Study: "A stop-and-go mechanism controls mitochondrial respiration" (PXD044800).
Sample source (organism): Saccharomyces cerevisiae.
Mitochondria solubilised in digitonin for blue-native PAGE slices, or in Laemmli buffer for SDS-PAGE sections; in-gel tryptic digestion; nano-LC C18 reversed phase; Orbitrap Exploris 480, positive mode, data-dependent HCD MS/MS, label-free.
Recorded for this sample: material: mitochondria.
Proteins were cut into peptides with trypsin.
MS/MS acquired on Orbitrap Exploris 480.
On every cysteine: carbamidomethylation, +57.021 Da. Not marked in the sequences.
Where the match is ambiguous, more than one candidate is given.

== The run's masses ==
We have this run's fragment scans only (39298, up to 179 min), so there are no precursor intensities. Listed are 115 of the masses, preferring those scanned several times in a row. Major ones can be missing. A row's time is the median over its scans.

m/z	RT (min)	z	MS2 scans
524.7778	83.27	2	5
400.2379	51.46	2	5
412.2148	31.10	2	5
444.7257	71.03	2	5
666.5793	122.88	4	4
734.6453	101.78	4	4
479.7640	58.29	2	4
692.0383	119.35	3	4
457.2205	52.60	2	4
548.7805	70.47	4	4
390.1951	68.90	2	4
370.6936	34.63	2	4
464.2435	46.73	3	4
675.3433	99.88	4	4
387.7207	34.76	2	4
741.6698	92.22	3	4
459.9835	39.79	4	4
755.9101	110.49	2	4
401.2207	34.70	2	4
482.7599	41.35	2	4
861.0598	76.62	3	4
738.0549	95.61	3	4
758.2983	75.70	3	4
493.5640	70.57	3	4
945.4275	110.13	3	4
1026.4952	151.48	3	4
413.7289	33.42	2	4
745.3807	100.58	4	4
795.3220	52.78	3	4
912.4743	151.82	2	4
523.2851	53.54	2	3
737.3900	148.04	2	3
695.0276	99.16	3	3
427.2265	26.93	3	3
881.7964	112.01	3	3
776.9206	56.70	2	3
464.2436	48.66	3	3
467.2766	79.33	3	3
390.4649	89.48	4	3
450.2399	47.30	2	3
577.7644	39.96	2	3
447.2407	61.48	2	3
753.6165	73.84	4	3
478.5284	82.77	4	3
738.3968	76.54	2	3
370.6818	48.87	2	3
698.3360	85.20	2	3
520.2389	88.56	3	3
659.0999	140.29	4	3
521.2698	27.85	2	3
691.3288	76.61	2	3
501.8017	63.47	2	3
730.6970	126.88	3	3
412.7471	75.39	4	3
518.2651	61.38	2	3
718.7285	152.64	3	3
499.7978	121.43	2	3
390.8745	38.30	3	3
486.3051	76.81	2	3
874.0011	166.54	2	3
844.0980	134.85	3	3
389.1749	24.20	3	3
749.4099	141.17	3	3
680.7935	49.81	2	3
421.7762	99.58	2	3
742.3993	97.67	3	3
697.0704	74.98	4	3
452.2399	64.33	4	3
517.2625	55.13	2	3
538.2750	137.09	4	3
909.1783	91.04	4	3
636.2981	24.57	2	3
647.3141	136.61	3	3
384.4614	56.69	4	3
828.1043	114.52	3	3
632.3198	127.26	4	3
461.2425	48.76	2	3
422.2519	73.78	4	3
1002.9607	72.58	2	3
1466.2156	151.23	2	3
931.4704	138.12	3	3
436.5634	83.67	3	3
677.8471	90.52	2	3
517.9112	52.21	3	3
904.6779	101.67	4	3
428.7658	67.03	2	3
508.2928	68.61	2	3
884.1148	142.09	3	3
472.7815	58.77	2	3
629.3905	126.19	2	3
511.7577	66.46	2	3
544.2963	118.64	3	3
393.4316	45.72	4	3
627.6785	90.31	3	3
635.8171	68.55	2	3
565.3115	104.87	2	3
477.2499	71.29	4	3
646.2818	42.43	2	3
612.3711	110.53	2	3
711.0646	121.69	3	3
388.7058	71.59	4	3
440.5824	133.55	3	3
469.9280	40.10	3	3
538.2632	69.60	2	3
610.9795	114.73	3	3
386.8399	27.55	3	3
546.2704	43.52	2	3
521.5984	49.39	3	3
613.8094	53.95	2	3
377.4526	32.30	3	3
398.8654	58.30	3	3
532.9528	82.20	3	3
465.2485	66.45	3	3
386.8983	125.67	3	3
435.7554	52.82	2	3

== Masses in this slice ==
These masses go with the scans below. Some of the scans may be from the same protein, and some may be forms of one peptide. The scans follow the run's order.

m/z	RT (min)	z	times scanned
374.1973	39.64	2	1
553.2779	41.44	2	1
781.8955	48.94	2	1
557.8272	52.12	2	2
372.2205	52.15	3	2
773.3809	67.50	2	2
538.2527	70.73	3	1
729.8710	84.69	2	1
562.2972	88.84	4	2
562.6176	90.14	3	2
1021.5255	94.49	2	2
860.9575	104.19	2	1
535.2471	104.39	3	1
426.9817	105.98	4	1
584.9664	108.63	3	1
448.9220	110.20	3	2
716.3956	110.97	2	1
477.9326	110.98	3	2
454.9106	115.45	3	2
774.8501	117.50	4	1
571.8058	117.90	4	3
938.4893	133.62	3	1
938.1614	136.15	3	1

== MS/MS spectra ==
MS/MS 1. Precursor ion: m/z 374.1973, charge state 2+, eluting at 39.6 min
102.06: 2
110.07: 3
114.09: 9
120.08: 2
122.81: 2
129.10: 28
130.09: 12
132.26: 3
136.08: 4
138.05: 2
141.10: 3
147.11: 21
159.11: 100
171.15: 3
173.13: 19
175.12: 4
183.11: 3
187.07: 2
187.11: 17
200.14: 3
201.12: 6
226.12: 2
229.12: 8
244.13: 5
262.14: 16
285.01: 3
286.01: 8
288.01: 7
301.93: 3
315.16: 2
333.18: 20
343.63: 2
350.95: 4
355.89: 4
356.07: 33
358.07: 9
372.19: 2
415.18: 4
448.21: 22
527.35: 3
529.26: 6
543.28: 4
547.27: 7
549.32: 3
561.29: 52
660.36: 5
Fragment assignments: 147.11 y(1), 262.14 y(2), 333.18 y(3), 448.21 y(4), 561.29 y(5), 660.36 y(6), 187.11 b(2), 129.10 y(1)-H2O, 130.09 y(1)-NH3, 244.13 y(2)-H2O, 315.16 y(3)-H2O, 543.28 y(5)-H2O, 159.11 a(2), 187.07 int(DA), 201.12 int(LD-CO), 229.12 int(LD), 415.18 int(LDAD)
Interpretation: SVLDADK, 99%
Source protein: D-lactate dehydrogenase [cytochrome] 1, mitochondrial (DLD1, P32891)

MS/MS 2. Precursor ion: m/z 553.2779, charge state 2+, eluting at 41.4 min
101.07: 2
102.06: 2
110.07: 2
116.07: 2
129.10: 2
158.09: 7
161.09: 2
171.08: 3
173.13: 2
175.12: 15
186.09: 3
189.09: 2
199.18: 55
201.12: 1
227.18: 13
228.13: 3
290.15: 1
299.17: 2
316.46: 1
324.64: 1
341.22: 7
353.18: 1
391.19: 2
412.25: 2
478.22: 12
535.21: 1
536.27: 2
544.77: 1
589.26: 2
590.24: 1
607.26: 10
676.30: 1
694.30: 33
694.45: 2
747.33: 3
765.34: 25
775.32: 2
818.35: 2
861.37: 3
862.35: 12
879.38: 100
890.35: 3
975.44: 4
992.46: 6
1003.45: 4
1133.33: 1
Fragment assignments: 175.12 y(1), 290.15 y(2), 391.19 y(3), 478.22 y(4), 607.26 y(5), 694.30 y(6), 765.34 y(7), 879.38 y(8), 992.46 y(9), 227.18 b(2), 341.22 b(3), 412.25 b(4), 158.09 y(1)-NH3, 589.26 y(5)-H2O, 590.24 y(5)-NH3, 747.33 y(7)-H2O, 861.37 y(8)-H2O, 862.35 y(8)-NH3, 975.44 y(9)-NH3, 199.18 a(2), 544.77 precursor-NH3(2+), 161.09 int(ST-CO), 171.08 int(ST-H2O), 186.09 int(NA), 189.09 int(ST), 228.13 int(IN), 299.17 int(INA), 102.06 immonium E
Interpretation: LINASESTDR, 99%
Source protein: D-lactate dehydrogenase [cytochrome] 1, mitochondrial (DLD1, P32891)

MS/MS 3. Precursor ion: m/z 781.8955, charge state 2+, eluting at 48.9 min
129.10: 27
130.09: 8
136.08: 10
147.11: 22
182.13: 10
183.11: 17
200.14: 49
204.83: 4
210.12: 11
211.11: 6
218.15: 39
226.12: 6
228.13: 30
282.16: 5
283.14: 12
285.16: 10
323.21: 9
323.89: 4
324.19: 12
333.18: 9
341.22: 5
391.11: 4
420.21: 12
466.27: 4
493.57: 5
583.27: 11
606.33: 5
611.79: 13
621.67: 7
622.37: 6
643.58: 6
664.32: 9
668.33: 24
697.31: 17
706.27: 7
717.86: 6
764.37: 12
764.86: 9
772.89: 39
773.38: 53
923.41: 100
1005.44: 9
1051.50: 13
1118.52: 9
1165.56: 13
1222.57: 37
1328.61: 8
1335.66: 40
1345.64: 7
Fragment assignments: 147.11 y(1), 218.15 y(2), 333.18 y(3), 420.21 y(4), 583.27 y(5), 697.31 y(6), 923.41 y(8), 1051.50 y(9), 1165.56 y(10), 1222.57 y(11), 611.79 y(11)(2+), 1335.66 y(12), 668.33 y(12)(2+), 717.86 y(13)(2+), 228.13 b(2), 341.22 b(3), 1345.64 b(12), 129.10 y(1)-H2O, 130.09 y(1)-NH3, 210.12 b(2)-H2O, 211.11 b(2)-NH3, 323.21 b(3)-H2O, 324.19 b(3)-NH3, 622.37 b(6)-H2O, 1328.61 b(12)-NH3, 664.32 b(12)-H2O(2+), 200.14 a(2), 772.89 precursor-H2O(2+), 773.38 precursor-NH3(2+), 285.16 int(LGN), 706.27 int(PENYSD), 136.08 immonium Y
Interpretation: QVLGNKPENYSDAK, 99%
Source protein: D-lactate dehydrogenase [cytochrome] 1, mitochondrial (DLD1, P32891)

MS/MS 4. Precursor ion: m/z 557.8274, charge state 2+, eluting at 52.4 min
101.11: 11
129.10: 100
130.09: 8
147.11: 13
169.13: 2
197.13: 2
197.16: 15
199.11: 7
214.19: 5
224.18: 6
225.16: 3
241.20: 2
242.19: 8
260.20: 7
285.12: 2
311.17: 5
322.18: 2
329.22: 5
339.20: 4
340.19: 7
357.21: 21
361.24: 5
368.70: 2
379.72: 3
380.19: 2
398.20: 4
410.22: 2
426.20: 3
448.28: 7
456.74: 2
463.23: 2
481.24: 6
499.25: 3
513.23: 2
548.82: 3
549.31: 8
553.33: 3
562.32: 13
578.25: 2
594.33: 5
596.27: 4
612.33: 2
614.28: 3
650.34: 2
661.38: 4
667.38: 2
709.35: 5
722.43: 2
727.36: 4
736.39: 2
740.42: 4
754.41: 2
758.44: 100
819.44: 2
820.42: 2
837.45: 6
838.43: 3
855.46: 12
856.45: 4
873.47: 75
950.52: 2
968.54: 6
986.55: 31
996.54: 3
Fragment assignments: 147.11 y(1), 260.20 y(2), 361.24 y(3), 448.28 y(4), 562.32 y(5), 661.38 y(6), 758.44 y(7), 379.72 y(7)(2+), 873.47 y(8), 986.55 y(9), 242.19 b(2), 357.21 b(3), 553.33 b(5), 667.38 b(6), 754.41 b(7), 855.46 b(8), 968.54 b(9), 129.10 y(1)-H2O, 130.09 y(1)-NH3, 740.42 y(7)-H2O, 224.18 b(2)-H2O, 225.16 b(2)-NH3, 339.20 b(3)-H2O, 340.19 b(3)-NH3, 736.39 b(7)-H2O, 368.70 b(7)-H2O(2+), 837.45 b(8)-H2O, 838.43 b(8)-NH3, 950.52 b(9)-H2O, 101.11 a(1), 214.19 a(2), 329.22 a(3), 548.82 precursor-H2O(2+), 549.31 precursor-NH3(2+), 169.13 int(PV-CO), 197.13 int(PV), 311.17 int(PVN), 398.20 int(PVNS), 426.20 int(DPVN), 499.25 int(PVNST), 612.33 int(PVNSTL)
Interpretation: KIDPVNSTLK, 99%
Source protein: D-lactate dehydrogenase [cytochrome] 1, mitochondrial (DLD1, P32891)

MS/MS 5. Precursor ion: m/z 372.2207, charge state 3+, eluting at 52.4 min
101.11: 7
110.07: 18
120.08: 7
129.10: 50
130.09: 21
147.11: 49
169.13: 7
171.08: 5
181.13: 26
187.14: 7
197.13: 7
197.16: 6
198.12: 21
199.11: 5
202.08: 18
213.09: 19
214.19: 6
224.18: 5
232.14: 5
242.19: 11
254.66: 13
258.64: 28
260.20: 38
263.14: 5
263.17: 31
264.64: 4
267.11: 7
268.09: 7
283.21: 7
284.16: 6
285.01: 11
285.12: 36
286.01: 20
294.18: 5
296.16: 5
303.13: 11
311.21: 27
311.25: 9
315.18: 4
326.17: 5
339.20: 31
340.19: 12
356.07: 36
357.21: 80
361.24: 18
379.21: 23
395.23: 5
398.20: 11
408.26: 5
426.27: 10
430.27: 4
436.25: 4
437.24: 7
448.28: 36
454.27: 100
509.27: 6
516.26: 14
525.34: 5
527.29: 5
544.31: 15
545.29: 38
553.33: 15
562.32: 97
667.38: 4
The same neutral mass as scan 4, at another charge and at about the same time. The peaks in common include scan 4's b(3), b(5), b(6), y(1), y(2), y(3), y(4) and y(5).
Fragment assignments: 147.11 y(1), 260.20 y(2), 361.24 y(3), 448.28 y(4), 562.32 y(5), 437.24 y(8)(2+), 242.19 b(2), 357.21 b(3), 454.27 b(4), 553.33 b(5), 667.38 b(6), 129.10 y(1)-H2O, 130.09 y(1)-NH3, 430.27 y(4)-H2O, 544.31 y(5)-H2O, 545.29 y(5)-NH3, 224.18 b(2)-H2O, 339.20 b(3)-H2O, 340.19 b(3)-NH3, 436.25 b(4)-H2O, 101.11 a(1), 214.19 a(2), 426.27 a(4), 169.13 int(PV-CO), 197.13 int(PV), 202.08 int(NS), 213.09 int(DP), 285.12 int(NST-H2O), 303.13 int(NST), 398.20 int(PVNS)
Interpretation: KIDPVNSTLK, 99%
Source protein: D-lactate dehydrogenase [cytochrome] 1, mitochondrial (DLD1, P32891)

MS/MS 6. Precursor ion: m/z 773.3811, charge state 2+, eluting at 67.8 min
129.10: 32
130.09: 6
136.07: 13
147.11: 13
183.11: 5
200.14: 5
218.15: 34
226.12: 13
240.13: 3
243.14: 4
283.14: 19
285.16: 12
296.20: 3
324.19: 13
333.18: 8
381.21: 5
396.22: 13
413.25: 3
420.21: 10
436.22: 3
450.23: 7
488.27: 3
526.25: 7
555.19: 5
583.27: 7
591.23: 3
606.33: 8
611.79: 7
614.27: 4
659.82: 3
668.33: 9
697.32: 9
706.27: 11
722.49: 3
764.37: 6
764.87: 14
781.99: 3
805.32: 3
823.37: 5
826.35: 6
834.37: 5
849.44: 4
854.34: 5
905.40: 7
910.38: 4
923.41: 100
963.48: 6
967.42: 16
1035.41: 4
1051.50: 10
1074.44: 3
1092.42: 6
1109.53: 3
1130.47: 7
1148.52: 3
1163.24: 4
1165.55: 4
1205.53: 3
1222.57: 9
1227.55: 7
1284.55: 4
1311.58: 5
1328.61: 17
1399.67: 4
Compared with scan 3, this peptide measures about 17.03 Da lighter. The peaks in common include that scan's y(5), y(6), y(8), y(9), y(10), y(11), y(11)(2+) and y(12)(2+). Moved by the same mass: that scan's b(3) to 324.19, b(12) to 1328.61.
Fragment assignments: 147.11 y(1), 218.15 y(2), 333.18 y(3), 420.21 y(4), 583.27 y(5), 697.32 y(6), 826.35 y(7), 923.41 y(8), 1051.50 y(9), 526.25 y(9)(2+), 1165.55 y(10), 1222.57 y(11), 611.79 y(11)(2+), 668.33 y(12)(2+), 324.19 b(3), 381.21 b(4), 849.44 b(8), 963.48 b(9), 1328.61 b(12), 129.10 y(1)-H2O, 130.09 y(1)-NH3, 200.14 y(2)-H2O, 905.40 y(8)-H2O, 1148.52 y(10)-NH3, 1205.53 y(11)-NH3, 659.82 y(12)-NH3(2+), 606.33 b(6)-NH3, 1109.53 b(10)-NH3, 1311.58 b(12)-NH3, 183.11 a(2), 296.20 a(3), 764.37 precursor-H2O(2+), 764.87 precursor-NH3(2+), 243.14 int(NK), 285.16 int(LGN), 413.25 int(LGNK), 706.27 int(PENYSD), 136.07 immonium Y
Interpretation: (pyro)-QVLGNKPENYSDAK, 99%
Source protein: D-lactate dehydrogenase [cytochrome] 1, mitochondrial (DLD1, P32891)

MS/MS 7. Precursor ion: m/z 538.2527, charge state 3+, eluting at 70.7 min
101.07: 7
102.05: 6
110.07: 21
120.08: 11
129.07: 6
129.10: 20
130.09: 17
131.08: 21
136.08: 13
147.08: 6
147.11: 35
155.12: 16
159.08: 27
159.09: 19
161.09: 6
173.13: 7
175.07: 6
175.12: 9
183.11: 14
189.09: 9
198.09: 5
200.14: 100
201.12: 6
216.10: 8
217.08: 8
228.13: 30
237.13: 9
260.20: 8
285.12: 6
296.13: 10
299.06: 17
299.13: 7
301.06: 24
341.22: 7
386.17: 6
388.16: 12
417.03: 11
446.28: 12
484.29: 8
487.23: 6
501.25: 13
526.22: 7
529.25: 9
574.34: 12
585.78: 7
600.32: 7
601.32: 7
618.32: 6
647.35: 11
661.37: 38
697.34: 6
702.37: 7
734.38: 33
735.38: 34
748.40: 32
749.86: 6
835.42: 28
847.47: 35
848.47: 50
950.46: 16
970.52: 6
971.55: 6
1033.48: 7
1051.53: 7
Fragment assignments: 147.11 y(1), 260.20 y(2), 446.28 y(3), 574.34 y(4), 661.37 y(5), 748.40 y(6), 835.42 y(7), 950.46 y(8), 159.08 b(2), 129.10 y(1)-H2O, 130.09 y(1)-NH3, 1033.48 y(9)-H2O, 299.13 b(4)-H2O, 131.08 a(2), 198.09 int(GTG-H2O), 216.10 int(GTG), 101.07 immonium Q, 159.09 immonium W
Interpretation: ASTGTGSTDSSSQWLK, 98%
Source protein: D-lactate dehydrogenase [cytochrome] 1, mitochondrial (DLD1, P32891)

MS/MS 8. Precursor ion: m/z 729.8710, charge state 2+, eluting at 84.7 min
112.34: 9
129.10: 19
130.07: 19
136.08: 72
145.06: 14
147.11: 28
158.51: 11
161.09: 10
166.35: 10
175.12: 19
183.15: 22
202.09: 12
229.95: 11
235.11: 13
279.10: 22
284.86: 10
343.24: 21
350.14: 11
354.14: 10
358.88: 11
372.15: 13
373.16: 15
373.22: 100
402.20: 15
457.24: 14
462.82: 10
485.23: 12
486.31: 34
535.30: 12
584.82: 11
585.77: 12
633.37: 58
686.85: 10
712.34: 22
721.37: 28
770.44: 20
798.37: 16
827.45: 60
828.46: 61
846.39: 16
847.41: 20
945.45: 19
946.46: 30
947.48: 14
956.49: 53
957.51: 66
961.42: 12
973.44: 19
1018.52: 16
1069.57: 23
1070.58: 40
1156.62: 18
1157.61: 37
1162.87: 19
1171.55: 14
Fragment assignments: 175.12 y(1), 373.22 y(3), 486.31 y(4), 633.37 y(5), 770.44 y(6), 827.45 y(7), 956.49 y(8), 1069.57 y(9), 535.30 y(9)(2+), 1156.62 y(10), 145.06 b(2), 202.09 b(3), 973.44 b(10), 372.15 b(5)-H2O, 485.23 b(6)-H2O, 945.45 a(10), 721.37 precursor-NH3(2+), 828.46 y(7) 13C
Interpretation: SGGTSLEGHFLPTR, 99%
Source protein: D-lactate dehydrogenase [cytochrome] 1, mitochondrial (DLD1, P32891)

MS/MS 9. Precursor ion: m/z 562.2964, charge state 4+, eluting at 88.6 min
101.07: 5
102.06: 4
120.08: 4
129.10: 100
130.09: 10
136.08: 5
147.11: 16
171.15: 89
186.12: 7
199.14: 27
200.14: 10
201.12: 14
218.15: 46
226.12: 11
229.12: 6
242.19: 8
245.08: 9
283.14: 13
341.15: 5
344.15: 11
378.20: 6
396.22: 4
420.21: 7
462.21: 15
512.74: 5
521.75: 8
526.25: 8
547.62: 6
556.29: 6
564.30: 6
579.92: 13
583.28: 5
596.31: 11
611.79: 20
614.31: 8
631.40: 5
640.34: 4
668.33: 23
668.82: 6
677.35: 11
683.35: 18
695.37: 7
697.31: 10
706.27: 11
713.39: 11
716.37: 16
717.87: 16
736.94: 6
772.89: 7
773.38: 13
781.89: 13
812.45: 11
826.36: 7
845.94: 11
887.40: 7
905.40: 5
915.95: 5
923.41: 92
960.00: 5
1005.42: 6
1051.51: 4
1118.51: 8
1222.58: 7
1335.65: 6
Compared with scan 3, the neutral mass is about 683.38 Da heavier. Recurring here: that scan's y(6), y(8), y(9), y(11), y(11)(2+), y(12), y(12)(2+) and y(13)(2+).
Fragment assignments: 147.11 y(1), 218.15 y(2), 420.21 y(4), 583.28 y(5), 697.31 y(6), 826.36 y(7), 923.41 y(8), 462.21 y(8)(2+), 1051.51 y(9), 526.25 y(9)(2+), 1222.58 y(11), 611.79 y(11)(2+), 1335.65 y(12), 668.33 y(12)(2+), 717.87 y(13)(2+), 781.89 y(14)(2+), 845.94 y(15)(2+), 564.30 y(15)(3+), 960.00 y(17)(2+), 640.34 y(17)(3+), 683.35 y(18)(3+), 716.37 y(19)(3+), 199.14 b(2), 556.29 b(5), 812.45 b(7), 129.10 y(1)-H2O, 130.09 y(1)-NH3, 200.14 y(2)-H2O, 201.12 y(2)-NH3, 905.40 y(8)-H2O, 772.89 y(14)-H2O(2+), 773.38 y(14)-NH3(2+), 171.15 a(2), 229.12 int(VE), 242.19 int(LK), 245.08 int(ED), 341.15 int(PEN), 344.15 int(VED), 706.27 int(PENYSD), 101.07 immonium Q, 102.06 immonium E, 136.08 immonium Y
Interpretation: VVEDLKQVLGNKPENYSDAK, 99%
Source protein: D-lactate dehydrogenase [cytochrome] 1, mitochondrial (DLD1, P32891)

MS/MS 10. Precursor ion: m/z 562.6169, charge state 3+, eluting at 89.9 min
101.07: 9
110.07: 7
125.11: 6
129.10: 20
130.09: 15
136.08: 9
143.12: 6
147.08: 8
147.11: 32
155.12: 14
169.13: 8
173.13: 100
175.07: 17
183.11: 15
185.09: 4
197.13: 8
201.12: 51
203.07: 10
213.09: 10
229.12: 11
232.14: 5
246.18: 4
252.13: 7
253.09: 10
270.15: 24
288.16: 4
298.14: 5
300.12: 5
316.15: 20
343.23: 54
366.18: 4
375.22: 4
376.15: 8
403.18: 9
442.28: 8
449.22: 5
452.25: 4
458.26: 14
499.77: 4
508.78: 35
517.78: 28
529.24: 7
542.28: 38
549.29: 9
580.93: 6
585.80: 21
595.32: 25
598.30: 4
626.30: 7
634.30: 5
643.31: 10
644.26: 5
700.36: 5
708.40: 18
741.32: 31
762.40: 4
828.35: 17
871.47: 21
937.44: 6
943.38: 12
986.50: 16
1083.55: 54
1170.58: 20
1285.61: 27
Fragment assignments: 147.11 y(1), 246.18 y(2), 343.23 y(3), 458.26 y(4), 595.32 y(5), 708.40 y(6), 871.47 y(7), 986.50 y(8), 1083.55 y(9), 542.28 y(9)(2+), 1170.58 y(10), 585.80 y(10)(2+), 1285.61 y(11), 643.31 y(11)(2+), 201.12 b(2), 288.16 b(3), 700.36 b(7), 129.10 y(1)-H2O, 130.09 y(1)-NH3, 634.30 y(11)-H2O(2+), 183.11 b(2)-H2O, 270.15 b(3)-H2O, 173.13 a(2), 147.08 int(SS-CO), 169.13 int(PV-CO), 175.07 int(SS), 185.09 int(SP), 197.13 int(PV), 203.07 int(DS), 213.09 int(PD), 229.12 int(LD), 253.09 int(HD), 298.14 int(SLD-H2O), 300.12 int(DSP), 316.15 int(SLD), 366.18 int(LHD), 376.15 int(PDY), 403.18 int(SSLD), 449.22 int(HDPV), 529.24 int(DYLH), 626.30 int(PDYLH), 741.32 int(PDYLHD), 110.07 immonium H, 136.08 immonium Y
Interpretation: LSSLDSPDYLHDPVK, 99%
Source protein: D-lactate dehydrogenase [cytochrome] 1, mitochondrial (DLD1, P32891)

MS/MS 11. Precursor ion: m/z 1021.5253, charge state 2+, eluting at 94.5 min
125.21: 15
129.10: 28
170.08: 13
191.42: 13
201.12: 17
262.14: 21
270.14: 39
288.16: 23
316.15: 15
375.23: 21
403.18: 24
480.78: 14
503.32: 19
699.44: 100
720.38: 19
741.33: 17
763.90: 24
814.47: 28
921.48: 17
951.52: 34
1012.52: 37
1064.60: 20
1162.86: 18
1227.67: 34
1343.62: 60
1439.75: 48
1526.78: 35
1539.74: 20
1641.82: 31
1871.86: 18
Relative to scan 10, this peptide measures about 356.21 Da heavier. Recurring here: that scan's b(2) and b(3). Moved by the same mass: that scan's y(1) to 503.32 (y(4) here), y(3) to 699.44 (y(6) here), y(4) to 814.47 (y(7) here), y(5) to 951.52 (y(8) here), y(6) to 1064.60 (y(9) here).
Fragment assignments: 262.14 y(2), 375.23 y(3), 503.32 y(4), 699.44 y(6), 814.47 y(7), 951.52 y(8), 1064.60 y(9), 1227.67 y(10), 1439.75 y(12), 720.38 y(12)(2+), 1526.78 y(13), 763.90 y(13)(2+), 1641.82 y(14), 921.48 y(16)(2+), 201.12 b(2), 288.16 b(3), 1343.62 b(12), 1539.74 b(14), 129.10 y(1)-H2O, 270.14 b(3)-H2O, 1012.52 precursor-H2O(2+), 316.15 int(SLD), 403.18 int(SSLD)
Interpretation: LSSLDSPDYLHDPVKIDK, 99%
Source protein: D-lactate dehydrogenase [cytochrome] 1, mitochondrial (DLD1, P32891)

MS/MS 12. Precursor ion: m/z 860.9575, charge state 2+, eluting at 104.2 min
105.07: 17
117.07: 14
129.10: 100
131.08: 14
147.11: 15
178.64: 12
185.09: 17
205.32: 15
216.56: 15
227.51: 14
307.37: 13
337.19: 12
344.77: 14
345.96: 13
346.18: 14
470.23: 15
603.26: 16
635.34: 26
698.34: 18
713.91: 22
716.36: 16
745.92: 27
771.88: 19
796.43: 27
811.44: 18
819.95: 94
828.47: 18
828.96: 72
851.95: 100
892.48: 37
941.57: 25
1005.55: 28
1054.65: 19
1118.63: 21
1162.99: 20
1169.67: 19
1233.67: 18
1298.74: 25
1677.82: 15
Fragment assignments: 147.11 y(1), 635.34 y(5), 892.48 y(7), 1005.55 y(8), 1118.63 y(9), 1233.67 y(10), 745.92 y(12)(2+), 796.43 y(13)(2+), 603.26 b(5), 129.10 y(1)-H2O, 941.57 y(8)-CH4SO, 1054.65 y(9)-CH4SO, 1169.67 y(10)-CH4SO, 713.91 y(12)-CH4SO(2+), 470.23 b(4)-H2O, 698.34 b(6)-H2O, 828.96 precursor-CH4SO(2+), 851.95 precursor-H2O(2+)
Interpretation: ETKEDLIEKLEM(ox)VK, 99%
Source protein: D-lactate dehydrogenase [cytochrome] 1, mitochondrial (DLD1, P32891)

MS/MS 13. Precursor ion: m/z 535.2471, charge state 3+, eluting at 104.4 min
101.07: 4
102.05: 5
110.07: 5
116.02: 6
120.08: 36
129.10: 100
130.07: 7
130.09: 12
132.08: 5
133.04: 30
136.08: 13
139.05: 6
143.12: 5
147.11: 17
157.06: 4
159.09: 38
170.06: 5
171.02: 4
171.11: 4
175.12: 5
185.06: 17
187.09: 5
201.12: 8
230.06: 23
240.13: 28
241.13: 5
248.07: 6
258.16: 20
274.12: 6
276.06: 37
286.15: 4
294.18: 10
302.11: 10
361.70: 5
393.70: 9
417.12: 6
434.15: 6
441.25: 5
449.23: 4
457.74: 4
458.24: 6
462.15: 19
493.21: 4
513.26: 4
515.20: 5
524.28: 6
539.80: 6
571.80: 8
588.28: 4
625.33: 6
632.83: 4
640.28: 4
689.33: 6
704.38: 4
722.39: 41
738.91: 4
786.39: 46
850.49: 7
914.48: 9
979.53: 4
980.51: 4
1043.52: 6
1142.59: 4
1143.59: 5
Fragment assignments: 147.11 y(1), 294.18 y(2), 441.25 y(3), 588.28 y(4), 689.33 y(5), 786.39 y(6), 393.70 y(6)(2+), 914.48 y(7), 457.74 y(7)(2+), 1043.52 y(8), 1142.59 y(9), 571.80 y(9)(2+), 276.06 b(2), 462.15 b(3), 129.10 y(1)-H2O, 130.09 y(1)-NH3, 524.28 y(4)-CH4SO, 625.33 y(5)-CH4SO, 722.39 y(6)-CH4SO, 361.70 y(6)-CH4SO(2+), 850.49 y(7)-CH4SO, 449.23 y(7)-NH3(2+), 979.53 y(8)-CH4SO, 513.26 y(8)-H2O(2+), 539.80 y(9)-CH4SO(2+), 133.04 a(1), 248.07 a(2), 434.15 a(3), 258.16 int(WV-CO), 274.12 int(DW-CO), 286.15 int(WV), 302.11 int(DW), 493.21 int(PTM(ox)F), 640.28 int(PTM(ox)FF), 102.05 immonium E, 120.08 immonium F, 159.09 immonium W
Interpretation: CDWVEKPTM(ox)FFK, 99%
Source protein: D-lactate dehydrogenase [cytochrome] 1, mitochondrial (DLD1, P32891)

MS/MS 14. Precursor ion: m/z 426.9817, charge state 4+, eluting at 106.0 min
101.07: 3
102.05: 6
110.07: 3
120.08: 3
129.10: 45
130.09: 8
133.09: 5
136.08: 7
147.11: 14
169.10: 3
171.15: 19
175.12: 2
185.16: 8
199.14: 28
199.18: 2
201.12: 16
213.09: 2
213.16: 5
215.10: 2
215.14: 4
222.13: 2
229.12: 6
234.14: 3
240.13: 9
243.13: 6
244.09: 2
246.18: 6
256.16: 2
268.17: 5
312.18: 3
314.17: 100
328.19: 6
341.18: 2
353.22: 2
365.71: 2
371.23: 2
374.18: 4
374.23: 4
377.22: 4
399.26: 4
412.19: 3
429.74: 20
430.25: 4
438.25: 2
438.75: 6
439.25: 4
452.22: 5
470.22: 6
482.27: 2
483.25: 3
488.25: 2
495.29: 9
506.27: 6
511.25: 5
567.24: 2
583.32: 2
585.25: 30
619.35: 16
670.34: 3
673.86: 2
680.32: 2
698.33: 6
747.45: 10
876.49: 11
Relative to scan 12, the neutral mass is about 16.00 Da lighter. Recurring here: that scan's y(1). Shifted by that mass: that scan's y(5) to 619.35, y(7) to 876.49.
Fragment assignments: 147.11 y(1), 246.18 y(2), 377.22 y(3), 506.27 y(4), 619.35 y(5), 747.45 y(6), 374.23 y(6)(2+), 876.49 y(7), 438.75 y(7)(2+), 495.29 y(8)(2+), 673.86 y(11)(2+), 129.10 y(1)-H2O, 130.09 y(1)-NH3, 488.25 y(4)-H2O, 365.71 y(6)-NH3(2+), 429.74 y(7)-H2O(2+), 213.09 b(2)-H2O, 341.18 b(3)-H2O, 470.22 b(4)-H2O, 585.25 b(5)-H2O, 698.33 b(6)-H2O, 102.05 a(1), 353.22 int(IEK-H2O), 371.23 int(IEK), 374.18 int(LEM)
Interpretation: ETKEDLIEKLEMVK, 99%
Source protein: D-lactate dehydrogenase [cytochrome] 1, mitochondrial (DLD1, P32891)

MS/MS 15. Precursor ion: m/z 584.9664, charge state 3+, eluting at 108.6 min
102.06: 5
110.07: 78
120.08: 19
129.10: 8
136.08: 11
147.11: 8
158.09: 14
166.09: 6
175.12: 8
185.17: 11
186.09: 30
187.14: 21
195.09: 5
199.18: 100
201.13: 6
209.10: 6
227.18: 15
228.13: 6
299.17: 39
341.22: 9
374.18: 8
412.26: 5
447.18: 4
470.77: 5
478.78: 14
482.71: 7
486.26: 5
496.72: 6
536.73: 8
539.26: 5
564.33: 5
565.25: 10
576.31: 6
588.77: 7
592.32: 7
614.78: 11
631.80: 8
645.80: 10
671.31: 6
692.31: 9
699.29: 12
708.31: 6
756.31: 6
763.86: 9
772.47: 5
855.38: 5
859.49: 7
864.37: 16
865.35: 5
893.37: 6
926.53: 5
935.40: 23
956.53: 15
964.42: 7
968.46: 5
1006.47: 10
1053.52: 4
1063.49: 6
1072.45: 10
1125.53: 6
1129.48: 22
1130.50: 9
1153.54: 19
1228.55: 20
Fragment assignments: 166.09 y(1), 374.18 y(3), 692.31 y(6), 864.37 y(8), 935.40 y(9), 1072.45 y(10), 536.73 y(10)(2+), 1129.48 y(11), 565.25 y(11)(2+), 1228.55 y(12), 614.78 y(12)(2+), 763.86 y(15)(2+), 227.18 b(2), 341.22 b(3), 412.26 b(4), 199.18 a(2), 158.09 int(NA-CO), 186.09 int(NA), 195.09 int(GH), 209.10 int(HA), 228.13 int(IN), 299.17 int(INA), 110.07 immonium H, 120.08 immonium F
Interpretation: LINAIVGHAGDGNFHAF, 99%
Source protein: D-lactate dehydrogenase [cytochrome] 1, mitochondrial (DLD1, P32891)

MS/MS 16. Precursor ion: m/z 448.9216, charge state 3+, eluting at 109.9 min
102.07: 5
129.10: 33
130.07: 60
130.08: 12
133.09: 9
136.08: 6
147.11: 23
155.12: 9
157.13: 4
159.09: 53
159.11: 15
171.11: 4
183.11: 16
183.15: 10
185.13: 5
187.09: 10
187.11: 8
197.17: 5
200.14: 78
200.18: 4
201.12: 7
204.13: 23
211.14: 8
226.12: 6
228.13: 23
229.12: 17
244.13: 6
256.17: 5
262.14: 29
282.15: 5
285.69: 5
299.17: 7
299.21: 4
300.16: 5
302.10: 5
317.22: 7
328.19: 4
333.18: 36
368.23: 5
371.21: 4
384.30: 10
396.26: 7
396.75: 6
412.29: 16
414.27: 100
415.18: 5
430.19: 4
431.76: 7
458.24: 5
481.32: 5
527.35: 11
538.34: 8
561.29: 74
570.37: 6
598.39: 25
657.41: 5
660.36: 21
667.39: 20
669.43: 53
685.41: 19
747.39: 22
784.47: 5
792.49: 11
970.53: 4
Relative to scan 1, this peptide measures about 597.36 Da heavier. Recurring here: that scan's y(1), y(2), y(3), y(5) and y(6). Moved by the same mass: scan 1's b(2) to 784.47 (b(7) here).
Fragment assignments: 147.11 y(1), 262.14 y(2), 333.18 y(3), 561.29 y(5), 660.36 y(6), 747.39 y(7), 299.21 b(3), 412.29 b(4), 685.41 b(6), 784.47 b(7), 129.10 y(1)-H2O, 130.08 y(1)-NH3, 244.13 y(2)-H2O, 430.19 y(4)-H2O, 458.24 y(8)-H2O(2+), 211.14 b(2)-NH3, 667.39 b(6)-H2O, 200.18 a(2), 384.30 a(4), 657.41 a(6), 300.16 int(LDA), 302.10 int(DAD), 415.18 int(LDAD), 159.09 immonium W
Interpretation: KVALWSVLDADK, 99%
Source protein: D-lactate dehydrogenase [cytochrome] 1, mitochondrial (DLD1, P32891)

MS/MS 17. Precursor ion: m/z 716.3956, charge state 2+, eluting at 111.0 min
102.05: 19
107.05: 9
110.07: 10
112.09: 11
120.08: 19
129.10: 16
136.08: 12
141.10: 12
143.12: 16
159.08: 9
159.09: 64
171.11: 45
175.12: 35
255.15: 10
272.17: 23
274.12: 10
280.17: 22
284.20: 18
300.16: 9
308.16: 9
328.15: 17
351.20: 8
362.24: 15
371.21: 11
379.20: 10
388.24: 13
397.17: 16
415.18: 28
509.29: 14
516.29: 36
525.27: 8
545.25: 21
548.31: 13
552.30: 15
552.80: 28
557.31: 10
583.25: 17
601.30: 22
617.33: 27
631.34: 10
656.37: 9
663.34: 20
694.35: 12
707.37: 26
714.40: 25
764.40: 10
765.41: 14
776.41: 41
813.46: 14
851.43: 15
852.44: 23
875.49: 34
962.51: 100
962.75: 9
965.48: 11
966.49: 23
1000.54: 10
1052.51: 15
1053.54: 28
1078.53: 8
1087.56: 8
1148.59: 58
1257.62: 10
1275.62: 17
Fragment assignments: 362.24 y(3), 548.31 y(5), 663.34 y(6), 776.41 y(7), 875.49 y(8), 962.51 y(9), 1148.59 y(10), 631.34 y(11)(2+), 171.11 b(2), 284.20 b(3), 557.31 b(5), 656.37 b(6), 129.10 y(1)-H2O, 143.12 a(2), 415.18 int(LDAD), 159.09 immonium W
Interpretation: VALWSVLDADKSK, 99%
Source protein: D-lactate dehydrogenase [cytochrome] 1, mitochondrial (DLD1, P32891)

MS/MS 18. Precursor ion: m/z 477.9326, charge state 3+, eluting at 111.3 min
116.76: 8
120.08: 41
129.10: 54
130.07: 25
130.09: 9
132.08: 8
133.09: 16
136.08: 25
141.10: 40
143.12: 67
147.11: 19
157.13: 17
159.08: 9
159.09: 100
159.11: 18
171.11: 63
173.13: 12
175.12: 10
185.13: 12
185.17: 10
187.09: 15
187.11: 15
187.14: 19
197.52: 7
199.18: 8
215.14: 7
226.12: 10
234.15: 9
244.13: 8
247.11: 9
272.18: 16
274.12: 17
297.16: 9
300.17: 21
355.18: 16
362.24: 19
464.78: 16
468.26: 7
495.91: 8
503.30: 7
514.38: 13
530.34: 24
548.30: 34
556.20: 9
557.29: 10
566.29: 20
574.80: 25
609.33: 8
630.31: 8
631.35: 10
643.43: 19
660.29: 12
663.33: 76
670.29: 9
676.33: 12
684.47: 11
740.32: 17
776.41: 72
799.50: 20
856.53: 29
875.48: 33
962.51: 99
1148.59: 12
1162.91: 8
The same neutral mass as scan 17, in a different charge state and at about the same time. Recurring here: that scan's y(3), y(5), y(6), y(7), y(8), y(9), y(10) and y(11)(2+).
Fragment assignments: 147.11 y(1), 234.15 y(2), 362.24 y(3), 548.30 y(5), 663.33 y(6), 776.41 y(7), 875.48 y(8), 962.51 y(9), 1148.59 y(10), 574.80 y(10)(2+), 631.35 y(11)(2+), 171.11 b(2), 129.10 y(1)-H2O, 130.09 y(1)-NH3, 566.29 y(10)-NH3(2+), 143.12 a(2), 157.13 int(AL-CO), 159.11 int(SV-CO), 185.13 int(AL), 187.11 int(SV), 244.13 int(DK), 272.18 int(LW-CO), 274.12 int(WS), 300.17 int(LW), 159.09 immonium W
Interpretation: VALWSVLDADKSK, 99%
Source protein: D-lactate dehydrogenase [cytochrome] 1, mitochondrial (DLD1, P32891)

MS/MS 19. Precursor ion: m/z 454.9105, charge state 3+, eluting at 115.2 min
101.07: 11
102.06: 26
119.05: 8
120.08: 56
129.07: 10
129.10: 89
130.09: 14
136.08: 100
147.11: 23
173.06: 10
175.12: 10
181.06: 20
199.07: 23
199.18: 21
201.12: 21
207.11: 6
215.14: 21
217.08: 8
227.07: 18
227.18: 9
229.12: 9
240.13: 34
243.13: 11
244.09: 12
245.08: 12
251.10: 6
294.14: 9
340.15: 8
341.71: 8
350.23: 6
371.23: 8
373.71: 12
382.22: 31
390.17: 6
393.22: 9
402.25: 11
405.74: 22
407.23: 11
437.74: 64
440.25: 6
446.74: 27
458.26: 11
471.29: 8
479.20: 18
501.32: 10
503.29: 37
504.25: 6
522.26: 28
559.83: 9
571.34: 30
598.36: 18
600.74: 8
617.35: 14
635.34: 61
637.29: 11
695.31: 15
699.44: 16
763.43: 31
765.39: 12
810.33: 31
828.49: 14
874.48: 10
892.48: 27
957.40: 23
Relative to scan 12, the neutral mass is about 358.19 Da lighter. The peaks in common include scan 12's y(1), y(5) and y(7). Moved by the same mass, divided by the ion's charge: scan 12's y(13)(2+) to 617.35 (y(10)(2+) here).
Fragment assignments: 147.11 y(1), 393.22 y(3), 522.26 y(4), 635.34 y(5), 763.43 y(6), 382.22 y(6)(2+), 892.48 y(7), 446.74 y(7)(2+), 503.29 y(8)(2+), 559.83 y(9)(2+), 617.35 y(10)(2+), 245.08 b(2), 129.10 y(1)-H2O, 130.09 y(1)-NH3, 458.26 y(4)-CH4SO, 504.25 y(4)-H2O, 571.34 y(5)-CH4SO, 699.44 y(6)-CH4SO, 350.23 y(6)-CH4SO(2+), 373.71 y(6)-NH3(2+), 828.49 y(7)-CH4SO, 874.48 y(7)-H2O, 437.74 y(7)-H2O(2+), 471.29 y(8)-CH4SO(2+), 227.07 b(2)-H2O, 340.15 b(3)-H2O, 102.06 a(1), 217.08 a(2), 371.23 int(IEK), 390.17 int(LEM(ox))
Interpretation: EDLIEKLEM(ox)VK, 99%
Source protein: D-lactate dehydrogenase [cytochrome] 1, mitochondrial (DLD1, P32891)

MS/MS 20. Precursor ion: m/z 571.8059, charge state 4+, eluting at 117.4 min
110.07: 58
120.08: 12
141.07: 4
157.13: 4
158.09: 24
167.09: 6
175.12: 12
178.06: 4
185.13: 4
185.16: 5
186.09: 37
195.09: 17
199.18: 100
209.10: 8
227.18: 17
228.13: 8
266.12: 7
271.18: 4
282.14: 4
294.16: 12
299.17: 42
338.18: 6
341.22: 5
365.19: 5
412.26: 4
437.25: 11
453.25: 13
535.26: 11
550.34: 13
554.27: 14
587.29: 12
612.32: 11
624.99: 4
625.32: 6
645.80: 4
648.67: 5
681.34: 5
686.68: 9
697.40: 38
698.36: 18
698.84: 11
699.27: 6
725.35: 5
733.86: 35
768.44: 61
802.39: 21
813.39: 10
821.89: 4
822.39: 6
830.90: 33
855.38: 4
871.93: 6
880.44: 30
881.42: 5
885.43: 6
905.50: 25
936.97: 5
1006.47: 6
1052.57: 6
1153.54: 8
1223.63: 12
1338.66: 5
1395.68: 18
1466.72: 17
Compared with scan 15, this peptide measures about 531.32 Da heavier. Shared peaks include that scan's b(2), b(3) and b(4). Moved by the same mass: scan 15's y(1) to 697.40 (y(5) here), y(3) to 905.50 (y(7) here), y(6) to 1223.63 (y(10) here), y(8) to 1395.68 (y(12) here), y(9) to 1466.72 (y(13) here).
Fragment assignments: 175.12 y(1), 338.18 y(2), 437.25 y(3), 550.34 y(4), 697.40 y(5), 768.44 y(6), 905.50 y(7), 453.25 y(7)(2+), 1052.57 y(8), 1223.63 y(10), 612.32 y(10)(2+), 1338.66 y(11), 1395.68 y(12), 1466.72 y(13), 733.86 y(13)(2+), 802.39 y(14)(2+), 535.26 y(14)(3+), 830.90 y(15)(2+), 554.27 y(15)(3+), 880.44 y(16)(2+), 587.29 y(16)(3+), 936.97 y(17)(2+), 624.99 y(17)(3+), 648.67 y(18)(3+), 686.68 y(19)(3+), 227.18 b(2), 341.22 b(3), 412.26 b(4), 158.09 y(1)-NH3, 725.35 y(13)-NH3(2+), 821.89 y(15)-H2O(2+), 822.39 y(15)-NH3(2+), 871.93 y(16)-NH3(2+), 199.18 a(2), 157.13 int(AI-CO), 167.09 int(GH-CO), 185.13 int(AI), 186.09 int(NA), 195.09 int(GH), 209.10 int(HA), 228.13 int(IN), 266.12 int(GHA), 294.16 int(VGH), 299.17 int(INA), 365.19 int(VGHA), 110.07 immonium H, 120.08 immonium F, 625.32 y(17)(3+) 13C
Interpretation: LINAIVGHAGDGNFHAFIVYR, 99%
Source protein: D-lactate dehydrogenase [cytochrome] 1, mitochondrial (DLD1, P32891)

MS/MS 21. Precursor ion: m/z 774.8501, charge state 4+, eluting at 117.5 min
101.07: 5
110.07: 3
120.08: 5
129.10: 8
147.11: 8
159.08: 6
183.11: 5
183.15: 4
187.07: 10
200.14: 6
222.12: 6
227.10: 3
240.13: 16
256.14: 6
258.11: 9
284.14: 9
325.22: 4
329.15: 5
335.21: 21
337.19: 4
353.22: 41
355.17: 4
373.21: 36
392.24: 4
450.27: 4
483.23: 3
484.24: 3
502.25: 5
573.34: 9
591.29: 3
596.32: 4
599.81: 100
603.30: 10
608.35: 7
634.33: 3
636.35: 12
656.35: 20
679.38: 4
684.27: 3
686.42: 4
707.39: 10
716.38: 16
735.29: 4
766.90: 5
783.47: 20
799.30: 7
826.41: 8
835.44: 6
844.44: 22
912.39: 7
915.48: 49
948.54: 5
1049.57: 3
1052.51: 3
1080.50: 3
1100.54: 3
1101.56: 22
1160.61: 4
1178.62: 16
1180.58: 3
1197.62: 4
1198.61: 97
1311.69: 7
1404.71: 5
Fragment assignments: 147.11 y(1), 684.27 y(5), 799.30 y(6), 912.39 y(7), 187.07 b(2), 258.11 b(3), 329.15 b(4), 129.10 y(1)-H2O, 159.08 a(2), 101.07 immonium Q, 110.07 immonium H
Interpretation: DAAACASNLTQSGIHLNAM(ox)ELLDENM(diox)MK, 20%; or DAAACASNLTQSGIHLNAM(ox)ELLDENMM(diox)K, 20%; or none of these, 60%
The fragments leave the site open.
Source protein: D-lactate dehydrogenase [cytochrome] 1, mitochondrial (DLD1, P32891), if the peptide is right

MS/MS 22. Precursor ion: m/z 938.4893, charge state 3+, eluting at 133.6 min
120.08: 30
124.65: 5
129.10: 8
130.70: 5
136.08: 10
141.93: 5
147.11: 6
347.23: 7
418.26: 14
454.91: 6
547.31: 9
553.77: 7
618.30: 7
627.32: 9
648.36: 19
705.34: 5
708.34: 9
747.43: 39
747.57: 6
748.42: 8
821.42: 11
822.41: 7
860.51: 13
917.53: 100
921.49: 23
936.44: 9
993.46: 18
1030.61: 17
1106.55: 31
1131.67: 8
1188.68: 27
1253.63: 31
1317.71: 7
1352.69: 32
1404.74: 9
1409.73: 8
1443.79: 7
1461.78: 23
Fragment assignments: 147.11 y(1), 347.23 y(3), 418.26 y(4), 547.31 y(5), 648.36 y(6), 747.43 y(7), 860.51 y(8), 917.53 y(9), 1030.61 y(10), 1131.67 y(11), 1188.68 y(12), 1317.71 y(13), 1404.74 y(14), 1461.78 y(15), 708.34 b(7), 821.42 b(8), 936.44 b(9), 993.46 b(10), 1106.55 b(11), 553.77 b(11)(2+), 1253.63 b(12), 627.32 b(12)(2+), 1352.69 b(13), 1409.73 b(14), 129.10 y(1)-H2O, 1443.79 y(15)-H2O, 618.30 b(12)-H2O(2+), 120.08 immonium F, 136.08 immonium Y
Interpretation: KSSAGYNLN(deam)GLFVGSEGTLGIVTEATVK, 95%
Source protein: D-lactate dehydrogenase [cytochrome] 1, mitochondrial (DLD1, P32891)

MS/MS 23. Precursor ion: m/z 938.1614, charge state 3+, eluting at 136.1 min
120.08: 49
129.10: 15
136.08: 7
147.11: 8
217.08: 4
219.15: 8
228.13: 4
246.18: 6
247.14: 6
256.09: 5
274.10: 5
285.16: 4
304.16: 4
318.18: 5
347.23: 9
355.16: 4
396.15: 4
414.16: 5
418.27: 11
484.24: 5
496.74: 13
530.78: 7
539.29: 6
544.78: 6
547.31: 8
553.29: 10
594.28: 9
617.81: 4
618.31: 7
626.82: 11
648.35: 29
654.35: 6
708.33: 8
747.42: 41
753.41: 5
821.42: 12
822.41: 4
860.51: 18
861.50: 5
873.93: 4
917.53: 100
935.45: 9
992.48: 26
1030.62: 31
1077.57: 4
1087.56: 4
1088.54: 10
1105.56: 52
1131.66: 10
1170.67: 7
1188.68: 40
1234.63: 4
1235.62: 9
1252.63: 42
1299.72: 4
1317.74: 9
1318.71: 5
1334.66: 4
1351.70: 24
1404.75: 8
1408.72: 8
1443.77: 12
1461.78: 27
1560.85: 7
Compared with scan 22, this peptide measures about 0.98 Da lighter. The peaks in common include that scan's y(7), y(8), y(9), y(10), y(11), y(12), y(14) and y(15). Moved by the same mass, divided by the ion's charge: scan 22's b(9) to 935.45, b(10) to 992.48, b(11) to 1105.56, b(12) to 1252.63, b(12)(2+) to 626.82.
Fragment assignments: 147.11 y(1), 246.18 y(2), 347.23 y(3), 418.27 y(4), 547.31 y(5), 648.35 y(6), 747.42 y(7), 860.51 y(8), 917.53 y(9), 1030.62 y(10), 1131.66 y(11), 1188.68 y(12), 1317.74 y(13), 1404.75 y(14), 1461.78 y(15), 1560.85 y(16), 594.28 b(6), 708.33 b(7), 821.42 b(8), 935.45 b(9), 992.48 b(10), 496.74 b(10)(2+), 1105.56 b(11), 553.29 b(11)(2+), 1252.63 b(12), 626.82 b(12)(2+), 1351.70 b(13), 1408.72 b(14), 129.10 y(1)-H2O, 1170.67 y(12)-H2O, 1299.72 y(13)-H2O, 1443.77 y(15)-H2O, 285.16 b(3)-H2O, 1087.56 b(11)-H2O, 1088.54 b(11)-NH3, 544.78 b(11)-NH3(2+), 1234.63 b(12)-H2O, 1235.62 b(12)-NH3, 617.81 b(12)-H2O(2+), 618.31 b(12)-NH3(2+), 1334.66 b(13)-NH3, 1077.57 a(11), 217.08 int(SE), 219.15 int(FV-CO), 228.13 int(NL), 247.14 int(FV), 256.09 int(GSE-H2O), 274.10 int(GSE), 304.16 int(FVG), 318.18 int(GLF), 120.08 immonium F, 136.08 immonium Y
Interpretation: KSSAGYNLNGLFVGSEGTLGIVTEATVK, 99%
Source protein: D-lactate dehydrogenase [cytochrome] 1, mitochondrial (DLD1, P32891)

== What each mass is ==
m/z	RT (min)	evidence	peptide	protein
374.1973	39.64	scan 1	SVLDADK	DLD1
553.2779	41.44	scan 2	LINASESTDR	DLD1
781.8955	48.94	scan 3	QVLGNKPENYSDAK	DLD1
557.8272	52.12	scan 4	KIDPVNSTLK	DLD1
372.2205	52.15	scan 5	KIDPVNSTLK	DLD1
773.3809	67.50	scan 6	(pyro)-QVLGNKPENYSDAK	DLD1
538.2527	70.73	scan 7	ASTGTGSTDSSSQWLK	DLD1
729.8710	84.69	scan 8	SGGTSLEGHFLPTR	DLD1
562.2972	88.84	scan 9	VVEDLKQVLGNKPENYSDAK	DLD1
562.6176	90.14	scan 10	LSSLDSPDYLHDPVK	DLD1
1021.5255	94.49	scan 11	LSSLDSPDYLHDPVKIDK	DLD1
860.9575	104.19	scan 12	ETKEDLIEKLEM(ox)VK	DLD1
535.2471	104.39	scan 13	CDWVEKPTM(ox)FFK	DLD1
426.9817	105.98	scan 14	ETKEDLIEKLEMVK	DLD1
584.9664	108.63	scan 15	LINAIVGHAGDGNFHAF	DLD1
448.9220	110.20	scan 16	KVALWSVLDADK	DLD1
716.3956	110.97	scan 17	VALWSVLDADKSK	DLD1
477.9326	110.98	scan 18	VALWSVLDADKSK	DLD1
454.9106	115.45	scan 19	EDLIEKLEM(ox)VK	DLD1
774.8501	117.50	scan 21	DAAACASNLTQSGIHLNAM(ox)ELLDENM(diox)MK (only a guess)	DLD1, if the peptide is right
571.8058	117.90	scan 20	LINAIVGHAGDGNFHAFIVYR	DLD1
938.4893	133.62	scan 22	KSSAGYNLN(deam)GLFVGSEGTLGIVTEATVK	DLD1
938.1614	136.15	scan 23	KSSAGYNLNGLFVGSEGTLGIVTEATVK	DLD1

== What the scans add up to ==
- Scans 1, 2, 3, 4, 5, 6, 7, 8, 9, 10, 11, 12, 13, 14, 15, 16, 17, 18, 19, 20, 22 and 23: 17 peptides of D-lactate dehydrogenase [cytochrome] 1, mitochondrial (DLD1, P32891). These scans cover residues 30-45, 68-129, 181-194, 296-323, 371-392, 437-450 and 484-504 of its 587 residues. Scan 21 may belong here too.